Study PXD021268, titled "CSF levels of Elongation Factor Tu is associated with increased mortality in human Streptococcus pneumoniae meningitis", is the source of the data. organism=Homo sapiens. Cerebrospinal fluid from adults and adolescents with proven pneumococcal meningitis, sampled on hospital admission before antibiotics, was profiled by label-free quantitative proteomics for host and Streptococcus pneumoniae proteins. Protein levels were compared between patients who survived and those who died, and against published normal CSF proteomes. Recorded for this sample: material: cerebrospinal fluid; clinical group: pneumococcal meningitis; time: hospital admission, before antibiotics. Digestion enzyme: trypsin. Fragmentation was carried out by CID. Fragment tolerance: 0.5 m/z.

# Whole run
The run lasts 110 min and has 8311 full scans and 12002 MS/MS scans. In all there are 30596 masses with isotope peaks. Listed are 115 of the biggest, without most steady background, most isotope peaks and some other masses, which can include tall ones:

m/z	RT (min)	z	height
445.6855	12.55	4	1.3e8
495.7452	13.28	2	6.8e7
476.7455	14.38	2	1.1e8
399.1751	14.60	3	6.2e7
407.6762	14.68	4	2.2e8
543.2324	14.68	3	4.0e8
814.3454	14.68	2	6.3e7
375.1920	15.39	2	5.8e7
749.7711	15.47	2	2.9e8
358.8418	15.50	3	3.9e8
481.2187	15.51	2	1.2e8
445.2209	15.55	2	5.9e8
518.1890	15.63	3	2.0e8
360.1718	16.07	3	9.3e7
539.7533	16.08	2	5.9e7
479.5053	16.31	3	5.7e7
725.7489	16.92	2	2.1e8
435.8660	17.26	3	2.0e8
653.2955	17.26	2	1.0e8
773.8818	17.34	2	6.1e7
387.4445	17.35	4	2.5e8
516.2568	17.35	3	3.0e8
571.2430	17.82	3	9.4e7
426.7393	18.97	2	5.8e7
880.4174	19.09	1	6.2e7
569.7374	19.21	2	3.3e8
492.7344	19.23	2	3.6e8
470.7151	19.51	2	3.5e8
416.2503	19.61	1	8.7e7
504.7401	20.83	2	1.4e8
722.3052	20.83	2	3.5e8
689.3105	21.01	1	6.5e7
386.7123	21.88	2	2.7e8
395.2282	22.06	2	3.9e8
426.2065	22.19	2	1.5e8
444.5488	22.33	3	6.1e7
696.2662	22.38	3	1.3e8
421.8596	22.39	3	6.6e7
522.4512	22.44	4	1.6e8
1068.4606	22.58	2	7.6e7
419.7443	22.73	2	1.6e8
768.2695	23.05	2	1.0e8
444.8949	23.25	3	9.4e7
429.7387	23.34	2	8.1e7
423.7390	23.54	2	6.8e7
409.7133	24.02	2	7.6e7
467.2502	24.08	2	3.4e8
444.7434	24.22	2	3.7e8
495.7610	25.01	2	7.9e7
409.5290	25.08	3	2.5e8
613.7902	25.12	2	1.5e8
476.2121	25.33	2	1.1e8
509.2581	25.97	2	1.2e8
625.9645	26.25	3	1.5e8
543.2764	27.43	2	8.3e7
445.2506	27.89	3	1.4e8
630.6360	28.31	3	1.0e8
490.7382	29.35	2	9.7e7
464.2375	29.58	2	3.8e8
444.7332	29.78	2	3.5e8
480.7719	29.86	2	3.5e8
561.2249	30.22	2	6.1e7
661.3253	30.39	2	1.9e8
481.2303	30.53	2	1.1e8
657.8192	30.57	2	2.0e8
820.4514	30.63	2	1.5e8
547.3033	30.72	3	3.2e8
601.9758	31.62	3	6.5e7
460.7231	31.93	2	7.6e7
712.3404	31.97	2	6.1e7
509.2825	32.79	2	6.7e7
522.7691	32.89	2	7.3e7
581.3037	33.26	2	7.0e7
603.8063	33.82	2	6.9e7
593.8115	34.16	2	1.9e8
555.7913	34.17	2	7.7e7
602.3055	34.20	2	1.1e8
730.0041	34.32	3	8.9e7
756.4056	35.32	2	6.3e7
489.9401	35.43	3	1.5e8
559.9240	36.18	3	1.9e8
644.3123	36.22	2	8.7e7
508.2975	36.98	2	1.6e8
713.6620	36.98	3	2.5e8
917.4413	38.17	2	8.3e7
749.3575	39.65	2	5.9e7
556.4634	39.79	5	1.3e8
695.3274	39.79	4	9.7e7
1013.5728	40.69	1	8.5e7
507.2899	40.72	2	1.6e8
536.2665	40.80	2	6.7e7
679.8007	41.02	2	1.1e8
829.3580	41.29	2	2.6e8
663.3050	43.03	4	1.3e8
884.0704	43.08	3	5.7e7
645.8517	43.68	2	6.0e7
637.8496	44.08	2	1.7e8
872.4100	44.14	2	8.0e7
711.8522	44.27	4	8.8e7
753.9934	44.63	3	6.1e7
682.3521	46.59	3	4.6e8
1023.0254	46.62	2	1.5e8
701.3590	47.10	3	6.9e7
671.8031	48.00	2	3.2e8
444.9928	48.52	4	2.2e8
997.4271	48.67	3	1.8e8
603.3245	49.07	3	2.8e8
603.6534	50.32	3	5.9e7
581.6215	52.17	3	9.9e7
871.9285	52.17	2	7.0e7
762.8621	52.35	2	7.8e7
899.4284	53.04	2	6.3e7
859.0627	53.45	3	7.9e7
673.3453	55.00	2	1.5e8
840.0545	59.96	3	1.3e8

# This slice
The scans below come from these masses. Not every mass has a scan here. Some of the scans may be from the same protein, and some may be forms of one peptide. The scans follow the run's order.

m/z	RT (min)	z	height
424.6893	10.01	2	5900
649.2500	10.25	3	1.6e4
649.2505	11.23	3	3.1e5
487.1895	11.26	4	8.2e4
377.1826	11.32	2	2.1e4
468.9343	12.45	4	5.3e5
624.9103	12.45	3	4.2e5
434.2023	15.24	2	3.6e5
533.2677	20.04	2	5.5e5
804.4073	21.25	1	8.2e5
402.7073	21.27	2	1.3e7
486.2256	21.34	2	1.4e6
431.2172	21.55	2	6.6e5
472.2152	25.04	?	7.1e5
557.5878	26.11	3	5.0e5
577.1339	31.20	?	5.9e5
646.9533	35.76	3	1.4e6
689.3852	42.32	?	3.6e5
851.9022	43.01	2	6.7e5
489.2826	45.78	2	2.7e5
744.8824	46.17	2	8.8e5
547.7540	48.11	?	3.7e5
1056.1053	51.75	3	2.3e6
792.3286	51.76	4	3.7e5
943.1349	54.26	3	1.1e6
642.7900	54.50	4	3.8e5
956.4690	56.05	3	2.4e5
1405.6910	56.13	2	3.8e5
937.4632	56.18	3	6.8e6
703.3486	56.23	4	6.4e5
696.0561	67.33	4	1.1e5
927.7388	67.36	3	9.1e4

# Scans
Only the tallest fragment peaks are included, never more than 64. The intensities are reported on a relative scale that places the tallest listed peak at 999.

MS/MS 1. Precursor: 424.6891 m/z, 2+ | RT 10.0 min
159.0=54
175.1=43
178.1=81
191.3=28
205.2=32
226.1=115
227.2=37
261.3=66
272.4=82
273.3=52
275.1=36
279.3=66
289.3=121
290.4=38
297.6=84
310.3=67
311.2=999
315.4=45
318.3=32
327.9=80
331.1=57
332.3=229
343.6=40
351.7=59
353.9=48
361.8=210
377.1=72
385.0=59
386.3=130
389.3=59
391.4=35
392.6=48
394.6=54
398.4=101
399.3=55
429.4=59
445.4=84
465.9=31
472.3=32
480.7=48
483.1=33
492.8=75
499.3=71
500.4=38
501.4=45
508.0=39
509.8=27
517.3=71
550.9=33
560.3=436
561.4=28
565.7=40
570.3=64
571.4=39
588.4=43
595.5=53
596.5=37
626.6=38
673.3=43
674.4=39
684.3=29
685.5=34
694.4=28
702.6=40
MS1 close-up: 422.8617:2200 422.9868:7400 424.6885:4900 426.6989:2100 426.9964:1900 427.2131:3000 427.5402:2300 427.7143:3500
Sequences that fit: {"C[Carbamidomethyl]QDIANK": "98%"}
Matched peaks:
ion	m/z
y3	332.3
y4	445.4
y5	560.3
b2	289.3
b4	517.3
b5	588.4
b3-H2O	386.3
b4-H2O	499.3
b5-H2O	570.3
b6-NH3	685.5
y5 isotope	561.4

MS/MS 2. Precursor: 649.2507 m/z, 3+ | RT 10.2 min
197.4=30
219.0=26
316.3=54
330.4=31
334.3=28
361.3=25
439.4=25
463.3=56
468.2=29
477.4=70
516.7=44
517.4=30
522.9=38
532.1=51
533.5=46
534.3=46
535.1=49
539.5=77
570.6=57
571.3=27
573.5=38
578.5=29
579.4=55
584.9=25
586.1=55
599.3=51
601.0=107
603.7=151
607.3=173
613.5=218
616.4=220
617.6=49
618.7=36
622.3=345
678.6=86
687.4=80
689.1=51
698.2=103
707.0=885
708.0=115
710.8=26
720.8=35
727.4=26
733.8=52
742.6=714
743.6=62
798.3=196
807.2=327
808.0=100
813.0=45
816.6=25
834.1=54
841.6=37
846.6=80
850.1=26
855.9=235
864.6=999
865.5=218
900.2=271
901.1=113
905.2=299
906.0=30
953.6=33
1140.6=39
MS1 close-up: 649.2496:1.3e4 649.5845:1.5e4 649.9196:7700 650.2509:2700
Sequences that fit: {"M[Oxidation]ADEAGSEADHEGTH[Carbamidomethyl]STK": "55%", "M[Oxidation]ADEAGSEADHE[Carbamidomethyl]GTHSTK": "10%", "M[Oxidation]ADEAGSEADH[Carbamidomethyl]EGTHSTK": "5%"}
Matched peaks (best match):
ion	m/z
y6	687.4
y8	953.6
y12++	678.6
y13++	707.0
y14++	742.6
y16++	864.6
b2	219.0
b3	334.3
b4	463.3
y13-H2O++ or y13-NH3++	698.2
y15++ or b8	807.2
y17++ or b17++	900.2

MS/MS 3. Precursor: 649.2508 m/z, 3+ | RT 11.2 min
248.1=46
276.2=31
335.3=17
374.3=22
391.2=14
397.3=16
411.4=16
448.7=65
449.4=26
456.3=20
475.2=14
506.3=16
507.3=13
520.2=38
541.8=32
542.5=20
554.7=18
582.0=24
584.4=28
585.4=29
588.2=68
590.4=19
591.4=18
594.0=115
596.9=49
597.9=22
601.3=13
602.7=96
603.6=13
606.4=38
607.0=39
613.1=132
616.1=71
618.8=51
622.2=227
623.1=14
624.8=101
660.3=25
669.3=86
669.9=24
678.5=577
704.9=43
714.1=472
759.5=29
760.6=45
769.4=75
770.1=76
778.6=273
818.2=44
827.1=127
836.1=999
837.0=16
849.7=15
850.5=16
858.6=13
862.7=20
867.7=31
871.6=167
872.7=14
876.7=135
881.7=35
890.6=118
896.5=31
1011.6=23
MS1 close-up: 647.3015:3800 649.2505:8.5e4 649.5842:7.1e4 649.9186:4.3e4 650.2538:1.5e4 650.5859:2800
Sequences that fit: {"[Carbamidomethyl]-M[Oxidation]ADEAGSEADHEGTHSTK": "90%"}
Matched peaks:
ion	m/z
y7	759.5
y8	896.5
y8++	448.7
y9	1011.6
y10++	541.8
y11++	606.4
y13++	678.5
y14++	714.1
y15++	778.6
y16++	836.1
y17++	871.6
b2	276.2
b4	520.2
b11++	594.0
y13-H2O++	669.3
y16-H2O++	827.1

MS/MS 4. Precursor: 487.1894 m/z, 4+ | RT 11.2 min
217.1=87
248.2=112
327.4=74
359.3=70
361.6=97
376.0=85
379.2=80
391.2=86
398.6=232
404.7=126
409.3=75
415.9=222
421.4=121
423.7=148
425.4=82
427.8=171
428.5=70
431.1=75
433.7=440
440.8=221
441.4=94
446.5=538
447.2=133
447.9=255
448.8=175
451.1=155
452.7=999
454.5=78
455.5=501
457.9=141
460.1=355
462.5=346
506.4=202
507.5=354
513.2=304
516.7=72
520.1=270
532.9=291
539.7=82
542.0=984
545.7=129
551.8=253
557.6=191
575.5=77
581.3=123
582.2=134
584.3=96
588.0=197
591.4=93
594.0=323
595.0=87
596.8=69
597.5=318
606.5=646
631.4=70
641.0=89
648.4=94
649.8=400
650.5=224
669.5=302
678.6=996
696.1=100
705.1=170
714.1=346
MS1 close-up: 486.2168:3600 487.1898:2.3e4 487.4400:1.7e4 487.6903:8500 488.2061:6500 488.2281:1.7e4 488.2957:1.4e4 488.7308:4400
The same neutral mass as scan 3, at another charge and at about the same time. Shared peaks include scan 3's b4, b11++, y10++, y11++, y13++ and y14++.
Sequences that fit: {"[Carbamidomethyl]-M[Oxidation]ADEAGSEADHEGTHSTK": "70%", "M[Oxidation]AD[Carbamidomethyl]EAGSEADHEGTHSTK": "10%", "M[Oxidation]ADE[Carbamidomethyl]AGSEADHEGTHSTK": "5%"}
Matched peaks (best match):
ion	m/z
y2	248.2
y9++	506.4
y10++	542.0
y11++	606.5
y12++	649.8
y12+++	433.7
y13++	678.6
y13+++	452.7
y14++	714.1
b3	391.2
b4	520.1
b5	591.4
b6	648.4
b11++	594.0
b10-H2O++	516.7

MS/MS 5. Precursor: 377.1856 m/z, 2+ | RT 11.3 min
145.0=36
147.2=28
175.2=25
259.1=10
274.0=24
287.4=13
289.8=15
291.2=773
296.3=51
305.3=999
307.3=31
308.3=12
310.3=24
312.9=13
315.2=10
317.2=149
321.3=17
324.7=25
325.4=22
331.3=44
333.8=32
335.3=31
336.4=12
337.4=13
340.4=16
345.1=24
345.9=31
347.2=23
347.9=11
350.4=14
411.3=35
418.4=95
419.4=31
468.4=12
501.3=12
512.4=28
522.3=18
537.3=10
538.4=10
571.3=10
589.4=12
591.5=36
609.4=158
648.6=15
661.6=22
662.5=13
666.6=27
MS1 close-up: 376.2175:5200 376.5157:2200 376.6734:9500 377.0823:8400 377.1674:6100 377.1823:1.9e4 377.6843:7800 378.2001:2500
Sequences that fit: {"SGPTTYK": "90%"}
Matched peaks:
ion	m/z
y1	147.2
y2	310.3
y3	411.3
y4	512.4
y5	609.4
y5++	305.3
y6	666.6
y6++	333.8
b2	145.0

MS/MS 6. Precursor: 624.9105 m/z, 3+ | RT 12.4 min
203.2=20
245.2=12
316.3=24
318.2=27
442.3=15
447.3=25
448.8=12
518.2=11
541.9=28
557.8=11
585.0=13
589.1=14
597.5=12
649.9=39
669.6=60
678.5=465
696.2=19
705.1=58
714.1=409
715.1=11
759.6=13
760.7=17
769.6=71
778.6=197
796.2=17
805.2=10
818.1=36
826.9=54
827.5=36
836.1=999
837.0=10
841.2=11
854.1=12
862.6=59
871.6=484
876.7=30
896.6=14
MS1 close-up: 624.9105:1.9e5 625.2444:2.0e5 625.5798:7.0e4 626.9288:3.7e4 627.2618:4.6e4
Relative to scan 3, the neutral mass is about 73.02 Da lighter. Shared peaks include scan 3's y10++, y13++, y14++, y15++, y16++ and y17++. Shifted by that mass: scan 3's b2 to 203.2, b4 to 447.3.
Sequences that fit: {"MADEAGSEADHEGTHSTK": "99%"}
Matched peaks:
ion	m/z
y10++	541.9
y12++	649.9
y13++	678.5
y14++	714.1
y15++	778.6
y16++	836.1
y17++	871.6
b2	203.2
b3	318.2
b4	447.3
y13-H2O++	669.6
y14-H2O++	705.1
y15-H2O++	769.6
y16-H2O++	826.9

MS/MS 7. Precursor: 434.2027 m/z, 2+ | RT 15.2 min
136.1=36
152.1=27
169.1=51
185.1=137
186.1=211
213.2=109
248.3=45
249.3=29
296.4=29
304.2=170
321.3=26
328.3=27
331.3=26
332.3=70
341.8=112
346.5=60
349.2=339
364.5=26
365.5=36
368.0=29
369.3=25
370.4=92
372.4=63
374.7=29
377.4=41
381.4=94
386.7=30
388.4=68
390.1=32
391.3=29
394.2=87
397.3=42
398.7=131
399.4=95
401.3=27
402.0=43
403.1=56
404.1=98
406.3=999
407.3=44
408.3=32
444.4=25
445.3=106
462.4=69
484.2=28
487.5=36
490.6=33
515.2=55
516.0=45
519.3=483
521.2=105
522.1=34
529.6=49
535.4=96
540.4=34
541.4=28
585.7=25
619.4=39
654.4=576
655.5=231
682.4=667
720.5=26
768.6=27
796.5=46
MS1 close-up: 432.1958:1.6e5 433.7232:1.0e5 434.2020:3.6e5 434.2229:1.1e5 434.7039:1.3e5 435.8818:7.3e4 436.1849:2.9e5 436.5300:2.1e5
Sequences that fit: {"ANYIGSDK": "98%"}
Matched peaks:
ion	m/z
y4	406.3
y5	519.3
y6	682.4
y6++	341.8
y7	796.5
y7++	398.7
b2	186.1
b4	462.4
b2-NH3	169.1
b4-H2O	444.4
b4-NH3	445.3
a3	321.3
y3 or b3	349.2
immonium Y	136.1
y4 isotope	407.3

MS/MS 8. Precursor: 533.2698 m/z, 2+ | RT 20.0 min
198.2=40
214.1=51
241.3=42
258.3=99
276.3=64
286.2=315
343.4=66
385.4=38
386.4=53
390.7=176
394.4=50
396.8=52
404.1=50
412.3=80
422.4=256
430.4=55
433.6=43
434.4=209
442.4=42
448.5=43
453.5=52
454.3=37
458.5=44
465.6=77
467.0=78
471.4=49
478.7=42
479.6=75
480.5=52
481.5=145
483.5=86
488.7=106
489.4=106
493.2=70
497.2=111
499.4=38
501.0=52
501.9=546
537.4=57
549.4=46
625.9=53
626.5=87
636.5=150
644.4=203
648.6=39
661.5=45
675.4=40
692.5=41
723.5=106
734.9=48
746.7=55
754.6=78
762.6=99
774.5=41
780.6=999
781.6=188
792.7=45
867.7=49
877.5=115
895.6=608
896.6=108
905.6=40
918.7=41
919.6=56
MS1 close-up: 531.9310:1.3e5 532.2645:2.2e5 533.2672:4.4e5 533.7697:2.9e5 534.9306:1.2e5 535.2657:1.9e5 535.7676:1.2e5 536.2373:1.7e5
Sequences that fit: {"[Carbamidomethyl]-LDGSVDFKK": "85%"}
Matched peaks:
ion	m/z
y3	422.4
y4	537.4
y5	636.5
y6	723.5
y7	780.6
y7++	390.7
y8	895.6
b2	286.2
b3	343.4
b4	430.4
b6	644.4
b8	919.6
y8-H2O	877.5
b4-H2O	412.3
a2 or y2-NH3	258.3
y7 isotope	781.6
y8 isotope	896.6

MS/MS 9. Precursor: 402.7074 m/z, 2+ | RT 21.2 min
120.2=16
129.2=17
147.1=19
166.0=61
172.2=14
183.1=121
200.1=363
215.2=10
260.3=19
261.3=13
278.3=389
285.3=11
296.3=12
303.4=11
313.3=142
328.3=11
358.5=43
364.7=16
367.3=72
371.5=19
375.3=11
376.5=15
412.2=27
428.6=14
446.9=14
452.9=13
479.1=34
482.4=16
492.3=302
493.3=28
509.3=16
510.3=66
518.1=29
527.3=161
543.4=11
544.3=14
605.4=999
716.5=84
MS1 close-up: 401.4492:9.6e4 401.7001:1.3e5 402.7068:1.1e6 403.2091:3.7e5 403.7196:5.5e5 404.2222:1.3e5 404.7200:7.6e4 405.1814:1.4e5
Sequences that fit: {"AQLVDMK": "99%"}
Matched peaks:
ion	m/z
y2	278.3
y4	492.3
y5	605.4
y6++	367.3
b2	200.1
b3	313.3
b4	412.2
b5	527.3
y6-NH3	716.5
y6-H2O++	358.5
b2-NH3	183.1
b5-NH3	510.3
y4 isotope	493.3

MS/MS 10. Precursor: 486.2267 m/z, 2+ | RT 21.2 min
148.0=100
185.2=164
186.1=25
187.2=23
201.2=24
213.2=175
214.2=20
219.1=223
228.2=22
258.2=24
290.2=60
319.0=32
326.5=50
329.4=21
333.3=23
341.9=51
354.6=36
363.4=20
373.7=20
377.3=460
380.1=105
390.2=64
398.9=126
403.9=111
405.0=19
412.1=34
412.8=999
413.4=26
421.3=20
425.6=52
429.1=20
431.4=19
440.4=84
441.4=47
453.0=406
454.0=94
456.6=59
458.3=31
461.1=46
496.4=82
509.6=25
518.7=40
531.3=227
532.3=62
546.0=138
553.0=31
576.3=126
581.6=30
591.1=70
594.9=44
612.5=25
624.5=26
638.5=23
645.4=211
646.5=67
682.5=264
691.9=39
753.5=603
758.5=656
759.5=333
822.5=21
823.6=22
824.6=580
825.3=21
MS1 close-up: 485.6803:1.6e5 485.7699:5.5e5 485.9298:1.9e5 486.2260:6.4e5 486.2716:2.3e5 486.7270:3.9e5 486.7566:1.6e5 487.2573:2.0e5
Sequences that fit: {"RGPGGAWAAE": "99%"}
Matched peaks:
ion	m/z
y1	148.0
y2	219.1
y3	290.2
y8	758.5
b5++	213.2
b6	496.4
b7	682.5
b8	753.5
b8++	377.3
b9	824.6
b9++	412.8
y2-H2O	201.2
y4-H2O	458.3
y8 isotope	759.5

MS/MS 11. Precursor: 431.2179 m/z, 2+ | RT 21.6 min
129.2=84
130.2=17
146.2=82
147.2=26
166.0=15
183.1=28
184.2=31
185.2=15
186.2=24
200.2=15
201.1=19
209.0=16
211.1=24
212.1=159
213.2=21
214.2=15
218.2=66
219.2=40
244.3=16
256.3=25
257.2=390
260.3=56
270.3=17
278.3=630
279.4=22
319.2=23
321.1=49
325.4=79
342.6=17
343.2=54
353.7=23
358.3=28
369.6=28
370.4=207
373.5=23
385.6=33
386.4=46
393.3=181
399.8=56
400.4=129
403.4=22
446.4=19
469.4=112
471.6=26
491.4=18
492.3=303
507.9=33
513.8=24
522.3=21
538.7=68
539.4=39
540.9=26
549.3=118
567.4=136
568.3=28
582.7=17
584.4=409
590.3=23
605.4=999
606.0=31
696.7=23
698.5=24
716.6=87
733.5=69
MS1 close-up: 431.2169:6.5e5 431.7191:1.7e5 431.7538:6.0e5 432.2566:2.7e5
Against scan 9, the neutral mass is about 57.02 Da heavier. Shared peaks include scan 9's y2, y4 and y5. Shifted by that mass: that scan's b2 to 257.2, b3 to 370.4, b4 to 469.4, b5 to 584.4.
Sequences that fit: {"[Carbamidomethyl]-AQLVDMK": "90%"}
Matched peaks:
ion	m/z
y1	147.2
y2	278.3
y3	393.3
y4	492.3
y5	605.4
y6	733.5
b1	129.2
b2	257.2
b3	370.4
b4	469.4
b5	584.4
y2-H2O	260.3
b5-NH3	567.4
b6-NH3	698.5
b5-NH3 isotope	568.3

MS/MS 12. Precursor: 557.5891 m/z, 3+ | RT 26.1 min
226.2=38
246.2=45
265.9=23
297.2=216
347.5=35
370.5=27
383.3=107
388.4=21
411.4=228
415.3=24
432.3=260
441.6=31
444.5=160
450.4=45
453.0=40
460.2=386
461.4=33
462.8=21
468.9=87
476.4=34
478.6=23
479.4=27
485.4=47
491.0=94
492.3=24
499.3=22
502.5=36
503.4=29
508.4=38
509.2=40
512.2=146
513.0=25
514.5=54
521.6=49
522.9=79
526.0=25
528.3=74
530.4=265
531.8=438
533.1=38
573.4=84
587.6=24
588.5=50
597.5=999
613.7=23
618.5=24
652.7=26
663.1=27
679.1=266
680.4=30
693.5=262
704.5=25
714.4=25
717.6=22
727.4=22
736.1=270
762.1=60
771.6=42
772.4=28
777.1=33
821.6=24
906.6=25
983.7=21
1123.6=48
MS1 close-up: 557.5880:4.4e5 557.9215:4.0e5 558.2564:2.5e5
Sequences that fit: {"EANYIGSDKYFHAR": "99%"}
Matched peaks:
ion	m/z
y2	246.2
y3	383.3
y4	530.4
y5	693.5
y6	821.6
y6++	411.4
y7++	468.9
y10++	597.5
y11++	679.1
y12++	736.1
y12+++	491.0
y13++	771.6
y9-H2O++	531.8
b3-H2O	297.2
b5-H2O	573.4
b4-H2O or y7-H2O++	460.2
y8++ or y4-H2O	512.2

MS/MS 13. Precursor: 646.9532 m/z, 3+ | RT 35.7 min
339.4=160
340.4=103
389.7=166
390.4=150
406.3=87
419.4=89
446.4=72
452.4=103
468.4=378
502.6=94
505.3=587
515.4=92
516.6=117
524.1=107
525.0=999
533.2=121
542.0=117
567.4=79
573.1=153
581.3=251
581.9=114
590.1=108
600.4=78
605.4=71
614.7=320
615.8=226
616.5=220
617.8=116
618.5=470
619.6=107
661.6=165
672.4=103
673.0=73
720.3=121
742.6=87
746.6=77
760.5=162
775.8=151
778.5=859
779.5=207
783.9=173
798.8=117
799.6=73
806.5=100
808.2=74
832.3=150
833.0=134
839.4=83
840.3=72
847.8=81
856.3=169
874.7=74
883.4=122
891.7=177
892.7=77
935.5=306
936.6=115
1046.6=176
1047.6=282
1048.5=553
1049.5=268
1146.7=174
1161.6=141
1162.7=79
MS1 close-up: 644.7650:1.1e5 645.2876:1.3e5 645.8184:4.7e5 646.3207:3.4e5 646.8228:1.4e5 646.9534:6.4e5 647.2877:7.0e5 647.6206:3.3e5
Sequences that fit: {"[Carbamidomethyl]-ADRDQYELLC[Carbamidomethyl]LDNTR": "45%", "ADRD[Carbamidomethyl]QYELLC[Carbamidomethyl]LDNTR": "15%", "AD[Carbamidomethyl]RDQYELLC[Carbamidomethyl]LDNTR": "10%"}
Matched peaks (best match):
ion	m/z
y3	390.4
y4	505.3
y5	618.5
y6	778.5
y7	891.7
y7++	446.4
y9++	567.4
b4	515.4
b6	806.5
b7	935.5
b7++	468.4
b8	1048.5
b8++	525.0
b9	1161.6
b10++	661.6
b12++	775.8
y5-H2O	600.4
y6-H2O	760.5
y5 isotope	619.6
y6 isotope	779.5
y7 isotope	892.7
b7 isotope	936.6
b8 isotope	1049.5
b9 isotope	1162.7

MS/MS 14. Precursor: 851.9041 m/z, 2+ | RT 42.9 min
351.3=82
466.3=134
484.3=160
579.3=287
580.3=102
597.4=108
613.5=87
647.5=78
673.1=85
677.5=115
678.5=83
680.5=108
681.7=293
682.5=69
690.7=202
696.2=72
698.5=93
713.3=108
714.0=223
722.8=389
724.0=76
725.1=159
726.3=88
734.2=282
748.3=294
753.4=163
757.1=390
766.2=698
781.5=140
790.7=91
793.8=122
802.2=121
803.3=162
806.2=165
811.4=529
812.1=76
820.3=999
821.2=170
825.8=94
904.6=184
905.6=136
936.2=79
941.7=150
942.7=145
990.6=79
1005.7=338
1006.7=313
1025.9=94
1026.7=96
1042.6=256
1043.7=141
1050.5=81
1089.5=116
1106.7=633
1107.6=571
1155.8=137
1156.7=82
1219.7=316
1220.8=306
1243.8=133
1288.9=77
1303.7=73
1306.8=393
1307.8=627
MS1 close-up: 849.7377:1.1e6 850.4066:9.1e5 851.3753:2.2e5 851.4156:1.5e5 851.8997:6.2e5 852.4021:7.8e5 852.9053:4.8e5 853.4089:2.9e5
Sequences that fit: {"[Carbamidomethyl]-DSHSLTTNIM[Oxidation]EILR": "80%", "D[Carbamidomethyl]SHSLTTNIM[Oxidation]EILR": "10%"}
Matched peaks (best match):
ion	m/z
y5	677.5
y7	904.6
y8	1005.7
y9	1106.7
y10	1219.7
y11	1306.8
y12++	722.8
y13++	766.2
b4	484.3
b5	597.4
b6	698.5
b9	1026.7
y11-H2O	1288.9
b4-H2O	466.3
b5-H2O	579.3
b7-H2O	781.5
b5-H2O isotope	580.3
y7 isotope	905.6
y10 isotope	1220.8

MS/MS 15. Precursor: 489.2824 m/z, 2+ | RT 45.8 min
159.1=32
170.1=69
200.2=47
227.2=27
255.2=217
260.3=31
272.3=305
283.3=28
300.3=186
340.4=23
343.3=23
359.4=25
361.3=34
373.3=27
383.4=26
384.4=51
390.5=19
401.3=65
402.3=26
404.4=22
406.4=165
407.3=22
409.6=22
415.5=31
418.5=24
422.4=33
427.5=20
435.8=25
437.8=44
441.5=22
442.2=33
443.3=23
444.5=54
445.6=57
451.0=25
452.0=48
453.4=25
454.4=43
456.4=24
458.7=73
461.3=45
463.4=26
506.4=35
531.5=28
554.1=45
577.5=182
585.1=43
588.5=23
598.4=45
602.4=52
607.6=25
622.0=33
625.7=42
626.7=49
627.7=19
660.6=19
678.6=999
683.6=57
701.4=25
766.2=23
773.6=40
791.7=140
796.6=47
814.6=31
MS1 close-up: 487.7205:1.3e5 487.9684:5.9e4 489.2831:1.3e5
Sequences that fit: {"WLTAFVLK": "99%"}
Matched peaks:
ion	m/z
y2	260.3
y3	359.4
y4	506.4
y5	577.5
y6	678.6
y7	791.7
b2	300.3
b3	401.3
y7-H2O	773.6
b3-H2O	383.4
b4-H2O	454.4
a2	272.3
a3	373.3

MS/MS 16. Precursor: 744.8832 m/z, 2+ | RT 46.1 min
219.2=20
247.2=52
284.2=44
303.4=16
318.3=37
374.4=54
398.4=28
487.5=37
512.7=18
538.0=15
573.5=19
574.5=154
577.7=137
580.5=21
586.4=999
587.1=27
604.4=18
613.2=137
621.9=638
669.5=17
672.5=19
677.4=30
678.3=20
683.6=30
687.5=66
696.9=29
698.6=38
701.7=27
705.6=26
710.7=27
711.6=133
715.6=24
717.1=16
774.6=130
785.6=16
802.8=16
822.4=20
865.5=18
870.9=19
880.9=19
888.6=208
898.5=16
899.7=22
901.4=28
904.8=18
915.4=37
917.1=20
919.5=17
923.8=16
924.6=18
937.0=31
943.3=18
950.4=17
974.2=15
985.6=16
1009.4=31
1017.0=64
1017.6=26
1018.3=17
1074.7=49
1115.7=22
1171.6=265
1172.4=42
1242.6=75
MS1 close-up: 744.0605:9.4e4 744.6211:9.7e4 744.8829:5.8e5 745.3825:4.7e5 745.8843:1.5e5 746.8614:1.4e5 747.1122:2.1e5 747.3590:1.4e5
Sequences that fit: {"FVAPWNSLSLAQR": "99%"}
Matched peaks:
ion	m/z
y3	374.4
y4	487.5
y5	574.5
y7	774.6
y8	888.6
y9	1074.7
y10	1171.6
y10++	586.4
y11	1242.6
y11++	621.9
b2	247.2
b3	318.3
b6	715.6
b8	915.4
b10	1115.7
y10-H2O++	577.7
y11-H2O++	613.2
b6-NH3	698.6

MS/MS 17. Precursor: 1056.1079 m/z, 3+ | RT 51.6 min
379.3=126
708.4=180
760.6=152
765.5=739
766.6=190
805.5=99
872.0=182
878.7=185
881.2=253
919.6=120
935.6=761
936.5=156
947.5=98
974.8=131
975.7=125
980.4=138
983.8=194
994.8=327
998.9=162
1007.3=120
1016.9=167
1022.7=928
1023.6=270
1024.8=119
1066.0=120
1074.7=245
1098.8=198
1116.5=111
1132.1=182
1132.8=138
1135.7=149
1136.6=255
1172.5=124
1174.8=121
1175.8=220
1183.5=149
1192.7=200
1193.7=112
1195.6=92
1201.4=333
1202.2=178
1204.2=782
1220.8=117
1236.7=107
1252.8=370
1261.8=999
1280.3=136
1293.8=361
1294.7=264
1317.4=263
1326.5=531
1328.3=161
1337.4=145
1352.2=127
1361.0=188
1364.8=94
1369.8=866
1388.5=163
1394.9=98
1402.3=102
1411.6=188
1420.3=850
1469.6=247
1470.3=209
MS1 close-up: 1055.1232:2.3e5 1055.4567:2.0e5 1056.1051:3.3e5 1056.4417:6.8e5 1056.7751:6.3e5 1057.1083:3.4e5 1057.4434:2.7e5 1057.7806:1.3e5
Sequences that fit: {"EVVTSEDGSDC[Carbamidomethyl]PEAM[Oxidation]DLGTLSGIGTLDGFR + a sodium ion in place of a proton (+21.982 Da) (site open)": "90%"}
Matched peaks:
ion	m/z
y3	379.3
y6	708.4
y7	765.5
y8	878.7
y9	935.6
y10	1022.7
y11	1135.7
y12	1236.7
y13	1293.8
y19++	983.8
y21++	1132.1
y22++	1175.8
y23++	1204.2
y24++	1261.8
y25++	1326.5
y26++	1369.8
y27++	1420.3
y28++	1469.6
b16++	881.2
b21++	1116.5
b26++	1337.4
b27++	1394.9
y19-H2O++	974.8
y24-H2O++	1252.8
b11-H2O	1183.5
b16-H2O++	872.0
b23-H2O++	1192.7
b26-H2O++	1328.3
b23++ or b11	1201.4
y7 isotope	766.6
y9 isotope	936.5
y10 isotope	1023.6
y13 isotope	1294.7

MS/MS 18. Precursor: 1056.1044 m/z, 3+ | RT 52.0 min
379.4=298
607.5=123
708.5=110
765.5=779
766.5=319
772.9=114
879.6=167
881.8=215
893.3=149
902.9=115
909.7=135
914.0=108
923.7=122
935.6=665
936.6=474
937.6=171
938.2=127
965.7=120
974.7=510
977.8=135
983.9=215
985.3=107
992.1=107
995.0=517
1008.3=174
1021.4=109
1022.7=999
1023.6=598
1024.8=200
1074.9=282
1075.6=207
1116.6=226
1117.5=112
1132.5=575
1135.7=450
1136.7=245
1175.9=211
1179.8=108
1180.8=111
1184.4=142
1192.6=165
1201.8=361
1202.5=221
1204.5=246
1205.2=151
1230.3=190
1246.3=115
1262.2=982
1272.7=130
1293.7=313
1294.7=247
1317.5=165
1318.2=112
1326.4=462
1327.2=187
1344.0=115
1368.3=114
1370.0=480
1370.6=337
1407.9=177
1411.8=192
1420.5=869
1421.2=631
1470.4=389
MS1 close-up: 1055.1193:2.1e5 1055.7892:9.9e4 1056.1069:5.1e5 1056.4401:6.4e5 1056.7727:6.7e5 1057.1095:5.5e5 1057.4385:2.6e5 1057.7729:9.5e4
Sequences that fit: unknown

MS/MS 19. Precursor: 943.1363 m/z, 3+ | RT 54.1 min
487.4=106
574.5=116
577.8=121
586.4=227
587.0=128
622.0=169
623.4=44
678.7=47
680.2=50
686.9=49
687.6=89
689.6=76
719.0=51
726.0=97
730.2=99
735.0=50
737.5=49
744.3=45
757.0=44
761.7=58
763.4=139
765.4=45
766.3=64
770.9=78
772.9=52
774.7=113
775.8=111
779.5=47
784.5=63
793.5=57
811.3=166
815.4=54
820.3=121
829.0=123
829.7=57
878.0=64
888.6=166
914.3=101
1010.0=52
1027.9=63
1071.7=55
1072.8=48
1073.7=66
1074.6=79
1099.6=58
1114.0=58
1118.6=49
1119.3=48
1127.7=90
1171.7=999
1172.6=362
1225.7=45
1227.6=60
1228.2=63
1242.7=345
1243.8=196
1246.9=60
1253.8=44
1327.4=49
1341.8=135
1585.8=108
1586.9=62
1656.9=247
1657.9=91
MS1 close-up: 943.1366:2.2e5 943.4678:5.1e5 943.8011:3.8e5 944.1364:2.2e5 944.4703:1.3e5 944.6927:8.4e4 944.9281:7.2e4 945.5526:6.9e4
Against scan 16, this peptide measures about 1338.64 Da heavier. Shared peaks include that scan's y5, y7, y8, y9, y10, y10++, y11 and y11++. Shifted by that mass: that scan's b2 to 1585.8 (b14 here), b3 to 1656.9 (b15 here).
Sequences that fit: {"LQDGLLHITTC[Carbamidomethyl]SFVAPWNSLSLAQR": "90%"}
Matched peaks:
ion	m/z
y4	487.4
y5	574.5
y6	687.6
y7	774.7
y8	888.6
y9	1074.6
y10	1171.7
y10++	586.4
y11	1242.7
y11++	622.0
y12	1341.8
y19+++	730.2
b14	1585.8
b14++	793.5
b15	1656.9
b15++	829.0
b20++	1127.7
b24++	1327.4
y11-NH3	1225.7
y14-H2O++	779.5
b6-NH3	623.4
b13-H2O++	735.0
b14-H2O++	784.5
y10 isotope	1172.6
y11 isotope	1243.8
b14 isotope	1586.9
b15 isotope	1657.9

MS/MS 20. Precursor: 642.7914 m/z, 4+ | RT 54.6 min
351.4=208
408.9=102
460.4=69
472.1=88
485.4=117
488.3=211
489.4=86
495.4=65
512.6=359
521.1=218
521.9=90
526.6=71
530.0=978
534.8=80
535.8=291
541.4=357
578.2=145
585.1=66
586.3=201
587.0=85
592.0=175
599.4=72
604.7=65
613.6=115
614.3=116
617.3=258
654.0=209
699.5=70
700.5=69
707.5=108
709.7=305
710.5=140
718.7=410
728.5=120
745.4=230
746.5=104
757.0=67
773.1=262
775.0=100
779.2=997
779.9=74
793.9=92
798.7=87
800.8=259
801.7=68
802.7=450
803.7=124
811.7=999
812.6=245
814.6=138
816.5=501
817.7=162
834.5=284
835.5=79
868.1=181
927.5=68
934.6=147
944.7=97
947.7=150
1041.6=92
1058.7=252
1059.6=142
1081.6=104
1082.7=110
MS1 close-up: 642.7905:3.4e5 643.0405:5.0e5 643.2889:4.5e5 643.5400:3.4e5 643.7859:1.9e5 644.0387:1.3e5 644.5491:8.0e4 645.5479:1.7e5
Sequences that fit: {"SM[Oxidation]GGKEDLIWELLNQAQEHFGK with a sodium ion in place of a proton (+21.982 Da); the site is not settled": "90%"}
Matched peaks:
ion	m/z
y3	351.4
y4	488.3
y6	745.4
y7	816.5
y8	944.7
y9	1058.7
y9++	530.0
y12++	718.7
y13++	811.7
y13+++	541.4
y20+++	779.2
b8	834.5
b9	947.7
b12++	699.5
y5-H2O	599.4
y8-NH3	927.5
b5-NH3	460.4
y7++ or b8-H2O++	408.9
y14++ or b15-H2O++	868.1
y4 isotope	489.4
y6 isotope	746.5
y7 isotope	817.7
b8 isotope	835.5
y9 isotope	1059.6

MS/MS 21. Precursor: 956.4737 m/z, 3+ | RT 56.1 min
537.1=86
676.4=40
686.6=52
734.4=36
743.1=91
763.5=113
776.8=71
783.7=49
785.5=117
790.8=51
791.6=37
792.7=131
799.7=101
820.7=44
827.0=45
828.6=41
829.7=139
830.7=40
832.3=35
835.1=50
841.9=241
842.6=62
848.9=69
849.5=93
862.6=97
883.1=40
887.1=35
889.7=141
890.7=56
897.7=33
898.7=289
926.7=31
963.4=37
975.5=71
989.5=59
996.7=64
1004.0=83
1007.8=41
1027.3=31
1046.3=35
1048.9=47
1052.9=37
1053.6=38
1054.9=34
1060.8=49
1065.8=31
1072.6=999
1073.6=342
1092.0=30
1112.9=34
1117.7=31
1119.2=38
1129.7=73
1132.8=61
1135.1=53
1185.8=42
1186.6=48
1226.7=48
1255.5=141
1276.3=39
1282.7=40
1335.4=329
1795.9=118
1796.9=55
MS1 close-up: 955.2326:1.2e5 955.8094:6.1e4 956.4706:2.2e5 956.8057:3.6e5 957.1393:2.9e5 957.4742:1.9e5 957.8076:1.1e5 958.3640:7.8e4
Sequences that fit: not identified

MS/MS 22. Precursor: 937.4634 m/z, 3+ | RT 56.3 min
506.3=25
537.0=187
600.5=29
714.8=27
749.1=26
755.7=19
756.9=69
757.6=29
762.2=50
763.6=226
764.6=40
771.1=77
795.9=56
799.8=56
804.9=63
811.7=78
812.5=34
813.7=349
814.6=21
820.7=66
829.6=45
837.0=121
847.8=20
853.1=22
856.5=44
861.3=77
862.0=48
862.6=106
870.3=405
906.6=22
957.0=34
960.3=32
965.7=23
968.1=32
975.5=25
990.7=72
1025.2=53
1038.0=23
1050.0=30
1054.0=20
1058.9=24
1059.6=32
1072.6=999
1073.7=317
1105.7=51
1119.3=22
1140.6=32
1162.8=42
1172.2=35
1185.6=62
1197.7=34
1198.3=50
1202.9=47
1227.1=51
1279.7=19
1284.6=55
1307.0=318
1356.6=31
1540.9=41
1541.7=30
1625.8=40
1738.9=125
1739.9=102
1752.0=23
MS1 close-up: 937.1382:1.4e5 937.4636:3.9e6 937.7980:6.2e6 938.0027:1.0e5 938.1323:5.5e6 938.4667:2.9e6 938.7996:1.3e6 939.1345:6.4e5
Sequences that fit: {"VVSMDENFHPLNELIPLVYIQDPK": "99%"}
Matched peaks:
ion	m/z
y5	600.5
y6	763.6
y7	862.6
y9	1072.6
y9++	537.0
y10	1185.6
y15	1752.0
y20++	1197.7
y22++	1307.0
b9	1059.6
b13++	756.9
b14	1625.8
b14++	813.7
b15	1738.9
b15++	870.3
b20++	1162.8
y6 isotope	764.6
y9 isotope	1073.7
b15 isotope	1739.9

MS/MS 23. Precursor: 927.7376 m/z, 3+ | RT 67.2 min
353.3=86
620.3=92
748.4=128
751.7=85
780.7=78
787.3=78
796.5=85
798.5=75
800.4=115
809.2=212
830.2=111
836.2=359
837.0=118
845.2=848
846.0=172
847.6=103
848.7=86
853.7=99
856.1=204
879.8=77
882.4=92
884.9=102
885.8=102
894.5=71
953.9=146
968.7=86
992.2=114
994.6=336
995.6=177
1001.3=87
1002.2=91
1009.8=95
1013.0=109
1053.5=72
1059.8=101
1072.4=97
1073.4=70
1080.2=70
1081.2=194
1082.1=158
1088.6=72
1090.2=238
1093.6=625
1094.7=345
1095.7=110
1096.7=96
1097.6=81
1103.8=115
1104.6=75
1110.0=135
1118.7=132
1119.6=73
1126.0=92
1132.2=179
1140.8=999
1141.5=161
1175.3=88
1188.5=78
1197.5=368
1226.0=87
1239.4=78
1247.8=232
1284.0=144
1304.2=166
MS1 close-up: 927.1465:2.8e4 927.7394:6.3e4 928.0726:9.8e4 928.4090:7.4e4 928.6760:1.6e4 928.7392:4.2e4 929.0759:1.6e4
Sequences that fit: {"ESATITC[Carbamidomethyl]LVTGFSPADVFVQWMQR plus a calcium ion in place of two protons (+37.947 Da), site not determined": "90%"}
Matched peaks:
ion	m/z
y4	620.3
y5	748.4
y6	847.6
y7	994.6
y8	1093.6
y12++	751.7
y14++	853.7
y16++	953.9
y18++	1090.2
y19++	1140.8
y20++	1197.5
y21++	1247.8
b16++	845.2
b17++	894.5
b23++	1304.2
b16-H2O++	836.2
y7 isotope	995.6
y8 isotope	1094.7

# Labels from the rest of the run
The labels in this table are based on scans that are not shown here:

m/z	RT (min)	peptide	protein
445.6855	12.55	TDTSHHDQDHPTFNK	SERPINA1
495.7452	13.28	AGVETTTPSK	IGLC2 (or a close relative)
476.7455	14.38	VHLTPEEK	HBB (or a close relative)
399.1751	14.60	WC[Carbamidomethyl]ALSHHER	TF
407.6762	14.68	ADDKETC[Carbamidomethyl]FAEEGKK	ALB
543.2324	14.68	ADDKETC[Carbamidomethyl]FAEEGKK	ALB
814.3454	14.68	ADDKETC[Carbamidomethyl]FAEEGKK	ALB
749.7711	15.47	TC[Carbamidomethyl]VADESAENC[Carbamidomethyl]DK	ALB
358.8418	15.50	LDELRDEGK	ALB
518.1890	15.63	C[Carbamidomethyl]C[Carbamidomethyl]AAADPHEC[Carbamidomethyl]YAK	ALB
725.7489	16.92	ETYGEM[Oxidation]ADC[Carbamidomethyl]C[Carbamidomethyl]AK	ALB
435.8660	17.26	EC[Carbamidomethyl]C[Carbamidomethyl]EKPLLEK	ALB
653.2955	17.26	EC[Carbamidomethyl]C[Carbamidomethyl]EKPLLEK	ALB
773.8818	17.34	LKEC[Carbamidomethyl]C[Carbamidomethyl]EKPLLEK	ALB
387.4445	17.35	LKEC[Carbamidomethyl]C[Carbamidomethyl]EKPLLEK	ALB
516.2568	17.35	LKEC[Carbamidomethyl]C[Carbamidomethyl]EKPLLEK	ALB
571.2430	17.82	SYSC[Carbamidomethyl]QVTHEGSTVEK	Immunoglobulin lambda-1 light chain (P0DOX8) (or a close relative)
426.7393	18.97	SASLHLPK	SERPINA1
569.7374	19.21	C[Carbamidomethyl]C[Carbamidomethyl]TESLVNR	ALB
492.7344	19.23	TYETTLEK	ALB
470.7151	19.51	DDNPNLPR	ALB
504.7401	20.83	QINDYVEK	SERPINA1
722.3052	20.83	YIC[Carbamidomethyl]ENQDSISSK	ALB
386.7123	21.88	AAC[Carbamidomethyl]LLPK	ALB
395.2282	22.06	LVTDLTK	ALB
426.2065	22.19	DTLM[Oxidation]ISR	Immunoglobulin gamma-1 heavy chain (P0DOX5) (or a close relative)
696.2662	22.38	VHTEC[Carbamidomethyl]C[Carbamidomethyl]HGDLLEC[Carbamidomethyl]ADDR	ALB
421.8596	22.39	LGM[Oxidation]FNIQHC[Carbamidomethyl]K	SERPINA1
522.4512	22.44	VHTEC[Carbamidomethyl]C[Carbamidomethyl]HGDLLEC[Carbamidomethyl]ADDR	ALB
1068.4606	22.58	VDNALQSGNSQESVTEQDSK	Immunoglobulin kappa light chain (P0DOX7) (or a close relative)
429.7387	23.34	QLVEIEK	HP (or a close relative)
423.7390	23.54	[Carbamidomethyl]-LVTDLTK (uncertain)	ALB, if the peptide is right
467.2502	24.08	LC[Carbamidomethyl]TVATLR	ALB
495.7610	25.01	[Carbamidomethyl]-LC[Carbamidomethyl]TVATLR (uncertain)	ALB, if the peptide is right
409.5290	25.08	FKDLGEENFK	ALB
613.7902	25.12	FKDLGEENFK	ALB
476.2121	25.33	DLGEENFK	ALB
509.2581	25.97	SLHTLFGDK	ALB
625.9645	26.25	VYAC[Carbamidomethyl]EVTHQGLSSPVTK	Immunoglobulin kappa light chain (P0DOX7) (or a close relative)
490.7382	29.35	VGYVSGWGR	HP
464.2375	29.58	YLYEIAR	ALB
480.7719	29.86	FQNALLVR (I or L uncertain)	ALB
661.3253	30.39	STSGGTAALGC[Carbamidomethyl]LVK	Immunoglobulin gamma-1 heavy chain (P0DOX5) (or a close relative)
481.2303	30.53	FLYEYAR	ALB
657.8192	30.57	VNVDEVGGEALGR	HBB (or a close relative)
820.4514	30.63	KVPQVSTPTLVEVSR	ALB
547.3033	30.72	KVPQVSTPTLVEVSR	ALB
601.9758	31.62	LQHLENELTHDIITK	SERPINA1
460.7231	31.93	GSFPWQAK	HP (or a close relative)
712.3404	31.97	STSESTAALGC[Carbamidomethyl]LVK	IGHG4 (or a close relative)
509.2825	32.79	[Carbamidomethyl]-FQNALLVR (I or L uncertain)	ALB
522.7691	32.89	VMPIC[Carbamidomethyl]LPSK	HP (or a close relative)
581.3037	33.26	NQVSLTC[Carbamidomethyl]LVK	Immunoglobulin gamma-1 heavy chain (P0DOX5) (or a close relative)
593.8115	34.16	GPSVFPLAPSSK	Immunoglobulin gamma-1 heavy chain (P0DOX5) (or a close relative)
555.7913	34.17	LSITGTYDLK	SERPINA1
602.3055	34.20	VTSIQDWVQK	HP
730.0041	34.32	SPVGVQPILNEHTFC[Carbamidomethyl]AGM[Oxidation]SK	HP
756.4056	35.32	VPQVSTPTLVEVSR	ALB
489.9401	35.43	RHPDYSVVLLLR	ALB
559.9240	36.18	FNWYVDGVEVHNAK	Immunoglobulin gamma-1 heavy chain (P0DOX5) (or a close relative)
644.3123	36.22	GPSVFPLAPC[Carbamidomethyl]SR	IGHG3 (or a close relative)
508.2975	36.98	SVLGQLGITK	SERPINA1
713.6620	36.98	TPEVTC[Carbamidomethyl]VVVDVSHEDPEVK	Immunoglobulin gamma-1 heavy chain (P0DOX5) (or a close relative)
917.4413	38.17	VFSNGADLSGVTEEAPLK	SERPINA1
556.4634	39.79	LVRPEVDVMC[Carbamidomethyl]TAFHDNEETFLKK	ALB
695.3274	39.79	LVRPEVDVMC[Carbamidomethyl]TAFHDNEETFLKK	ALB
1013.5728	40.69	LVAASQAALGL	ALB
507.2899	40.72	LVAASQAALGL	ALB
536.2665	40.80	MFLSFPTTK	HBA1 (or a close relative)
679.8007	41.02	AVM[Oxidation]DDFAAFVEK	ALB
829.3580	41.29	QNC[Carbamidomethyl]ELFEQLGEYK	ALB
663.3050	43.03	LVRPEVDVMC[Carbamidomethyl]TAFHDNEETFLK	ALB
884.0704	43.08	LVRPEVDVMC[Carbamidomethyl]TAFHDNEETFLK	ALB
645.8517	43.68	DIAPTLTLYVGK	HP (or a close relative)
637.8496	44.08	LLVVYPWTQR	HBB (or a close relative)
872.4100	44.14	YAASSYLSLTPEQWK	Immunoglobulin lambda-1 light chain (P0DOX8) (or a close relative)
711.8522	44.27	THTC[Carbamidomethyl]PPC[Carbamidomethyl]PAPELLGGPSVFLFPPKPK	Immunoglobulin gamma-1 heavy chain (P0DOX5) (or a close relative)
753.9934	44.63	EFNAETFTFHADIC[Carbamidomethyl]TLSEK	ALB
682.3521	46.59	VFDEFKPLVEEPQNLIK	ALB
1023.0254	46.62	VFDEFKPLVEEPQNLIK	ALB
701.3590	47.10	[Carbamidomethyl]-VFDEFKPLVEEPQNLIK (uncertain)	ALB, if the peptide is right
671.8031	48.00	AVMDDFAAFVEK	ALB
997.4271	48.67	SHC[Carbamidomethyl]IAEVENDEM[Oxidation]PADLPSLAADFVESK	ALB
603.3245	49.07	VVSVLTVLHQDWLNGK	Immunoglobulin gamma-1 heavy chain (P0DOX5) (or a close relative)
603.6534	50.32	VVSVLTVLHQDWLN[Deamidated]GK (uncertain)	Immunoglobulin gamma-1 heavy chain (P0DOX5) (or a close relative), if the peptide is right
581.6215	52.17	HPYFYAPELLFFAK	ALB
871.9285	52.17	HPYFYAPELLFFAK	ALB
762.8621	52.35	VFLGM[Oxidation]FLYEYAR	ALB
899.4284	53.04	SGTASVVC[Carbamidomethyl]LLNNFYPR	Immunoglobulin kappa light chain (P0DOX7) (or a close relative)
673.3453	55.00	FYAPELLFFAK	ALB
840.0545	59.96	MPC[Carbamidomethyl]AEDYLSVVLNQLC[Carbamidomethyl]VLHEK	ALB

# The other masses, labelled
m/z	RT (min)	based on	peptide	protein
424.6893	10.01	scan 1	C[Carbamidomethyl]QDIANK	FGG
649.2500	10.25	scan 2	M[Oxidation]ADEAGSEADHEGTH[Carbamidomethyl]STK (uncertain)	FGA, if the peptide is right
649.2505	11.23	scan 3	[Carbamidomethyl]-M[Oxidation]ADEAGSEADHEGTHSTK	FGA
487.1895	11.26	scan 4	[Carbamidomethyl]-M[Oxidation]ADEAGSEADHEGTHSTK (site uncertain)	FGA
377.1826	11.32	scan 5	SGPTTYK	IGHM (or a close relative)
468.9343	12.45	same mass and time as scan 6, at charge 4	MADEAGSEADHEGTHSTK	FGA
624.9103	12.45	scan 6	MADEAGSEADHEGTHSTK	FGA
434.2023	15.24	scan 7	ANYIGSDK	SAA1 (or a close relative)
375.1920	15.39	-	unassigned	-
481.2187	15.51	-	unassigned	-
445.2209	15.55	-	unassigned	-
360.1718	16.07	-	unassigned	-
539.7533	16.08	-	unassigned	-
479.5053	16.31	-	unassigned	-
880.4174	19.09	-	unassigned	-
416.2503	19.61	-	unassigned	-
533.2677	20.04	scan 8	[Carbamidomethyl]-LDGSVDFKK	FGG
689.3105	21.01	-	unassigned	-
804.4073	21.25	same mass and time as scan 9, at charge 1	AQLVDMK	FGA
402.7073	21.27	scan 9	AQLVDMK	FGA
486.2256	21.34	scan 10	RGPGGAWAAE	SAA1 (or a close relative)
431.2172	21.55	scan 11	[Carbamidomethyl]-AQLVDMK	FGA
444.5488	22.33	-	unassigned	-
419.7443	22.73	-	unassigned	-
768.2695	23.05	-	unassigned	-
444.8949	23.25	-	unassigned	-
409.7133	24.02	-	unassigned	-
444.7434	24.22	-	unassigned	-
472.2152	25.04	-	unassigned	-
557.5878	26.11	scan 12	EANYIGSDKYFHAR	SAA1 (or a close relative)
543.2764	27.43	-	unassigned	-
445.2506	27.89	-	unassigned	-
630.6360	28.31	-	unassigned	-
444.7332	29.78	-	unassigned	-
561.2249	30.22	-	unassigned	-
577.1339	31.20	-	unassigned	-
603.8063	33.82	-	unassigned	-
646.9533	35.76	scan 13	[Carbamidomethyl]-ADRDQYELLC[Carbamidomethyl]LDNTR (only a guess)	TF, if the peptide is right
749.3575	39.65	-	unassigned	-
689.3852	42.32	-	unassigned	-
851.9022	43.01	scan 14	[Carbamidomethyl]-DSHSLTTNIM[Oxidation]EILR (site uncertain)	FGA
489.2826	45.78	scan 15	WLTAFVLK	A2M (or a close relative)
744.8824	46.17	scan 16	FVAPWNSLSLAQR	TIMP1
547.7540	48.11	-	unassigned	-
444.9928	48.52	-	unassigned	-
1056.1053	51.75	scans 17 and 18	EVVTSEDGSDC[Carbamidomethyl]PEAM[Oxidation]DLGTLSGIGTLDGFR + a sodium ion in place of a proton (+21.982 Da) (site open)	FGA
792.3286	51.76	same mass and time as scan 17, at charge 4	EVVTSEDGSDC[Carbamidomethyl]PEAM[Oxidation]DLGTLSGIGTLDGFR with a sodium ion in place of a proton (+21.982 Da); the site is not settled	FGA
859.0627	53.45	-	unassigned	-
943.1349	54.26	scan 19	LQDGLLHITTC[Carbamidomethyl]SFVAPWNSLSLAQR	TIMP1
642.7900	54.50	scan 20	SM[Oxidation]GGKEDLIWELLNQAQEHFGK, carrying a sodium ion in place of a proton (+21.982 Da) at an undetermined site	TF
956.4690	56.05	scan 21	unassigned	-
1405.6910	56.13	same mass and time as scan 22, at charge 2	VVSMDENFHPLNELIPLVYIQDPK	A2M
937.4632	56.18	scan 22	VVSMDENFHPLNELIPLVYIQDPK	A2M
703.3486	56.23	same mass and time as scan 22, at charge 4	VVSMDENFHPLNELIPLVYIQDPK	A2M
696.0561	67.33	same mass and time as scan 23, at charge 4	ESATITC[Carbamidomethyl]LVTGFSPADVFVQWMQR plus a calcium ion in place of two protons (+37.947 Da), site not determined	IGHM (or a close relative)
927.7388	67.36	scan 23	ESATITC[Carbamidomethyl]LVTGFSPADVFVQWMQR + a calcium ion in place of two protons (+37.947 Da) (site open)	IGHM (or a close relative)

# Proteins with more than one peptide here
- Scans 1 and 8: 2 peptides of Fibrinogen gamma chain (FGG, P02679). These scans cover residues 179-185 and 224-232 of its 453 residues.
- Scans 3, 4, 6, 9, 11, 14 and 17: 4 peptides of Fibrinogen alpha chain (FGA, P02671). These scans cover residues 101-114, 161-167, 481-510 and 603-620 of its 866 residues. Scan 2 may belong here too.
- Scans 5 and 23: 2 peptides of Immunoglobulin heavy constant mu (IGHM, P01871). These scans cover residues 171-177 and 345-368 of its 474 residues. Each could also come from a close relative.
- Scans 7, 10 and 12: 3 peptides of Serum amyloid A-1 protein (SAA1, P0DJI8). These scans cover residues 44-57 and 65-74 of its 122 residues. Each could also come from a close relative.
- Scans 15 and 22: 2 peptides of Alpha-2-macroglobulin (A2M, P01023). These scans cover residues 148-171 and 1040-1047 of its 1474 residues. 1 of the peptides could also come from a close relative.
- Scans 16 and 19: 2 peptides of Metalloproteinase inhibitor 1 (TIMP1, P01033). These scans cover residues 112-136 of its 207 residues.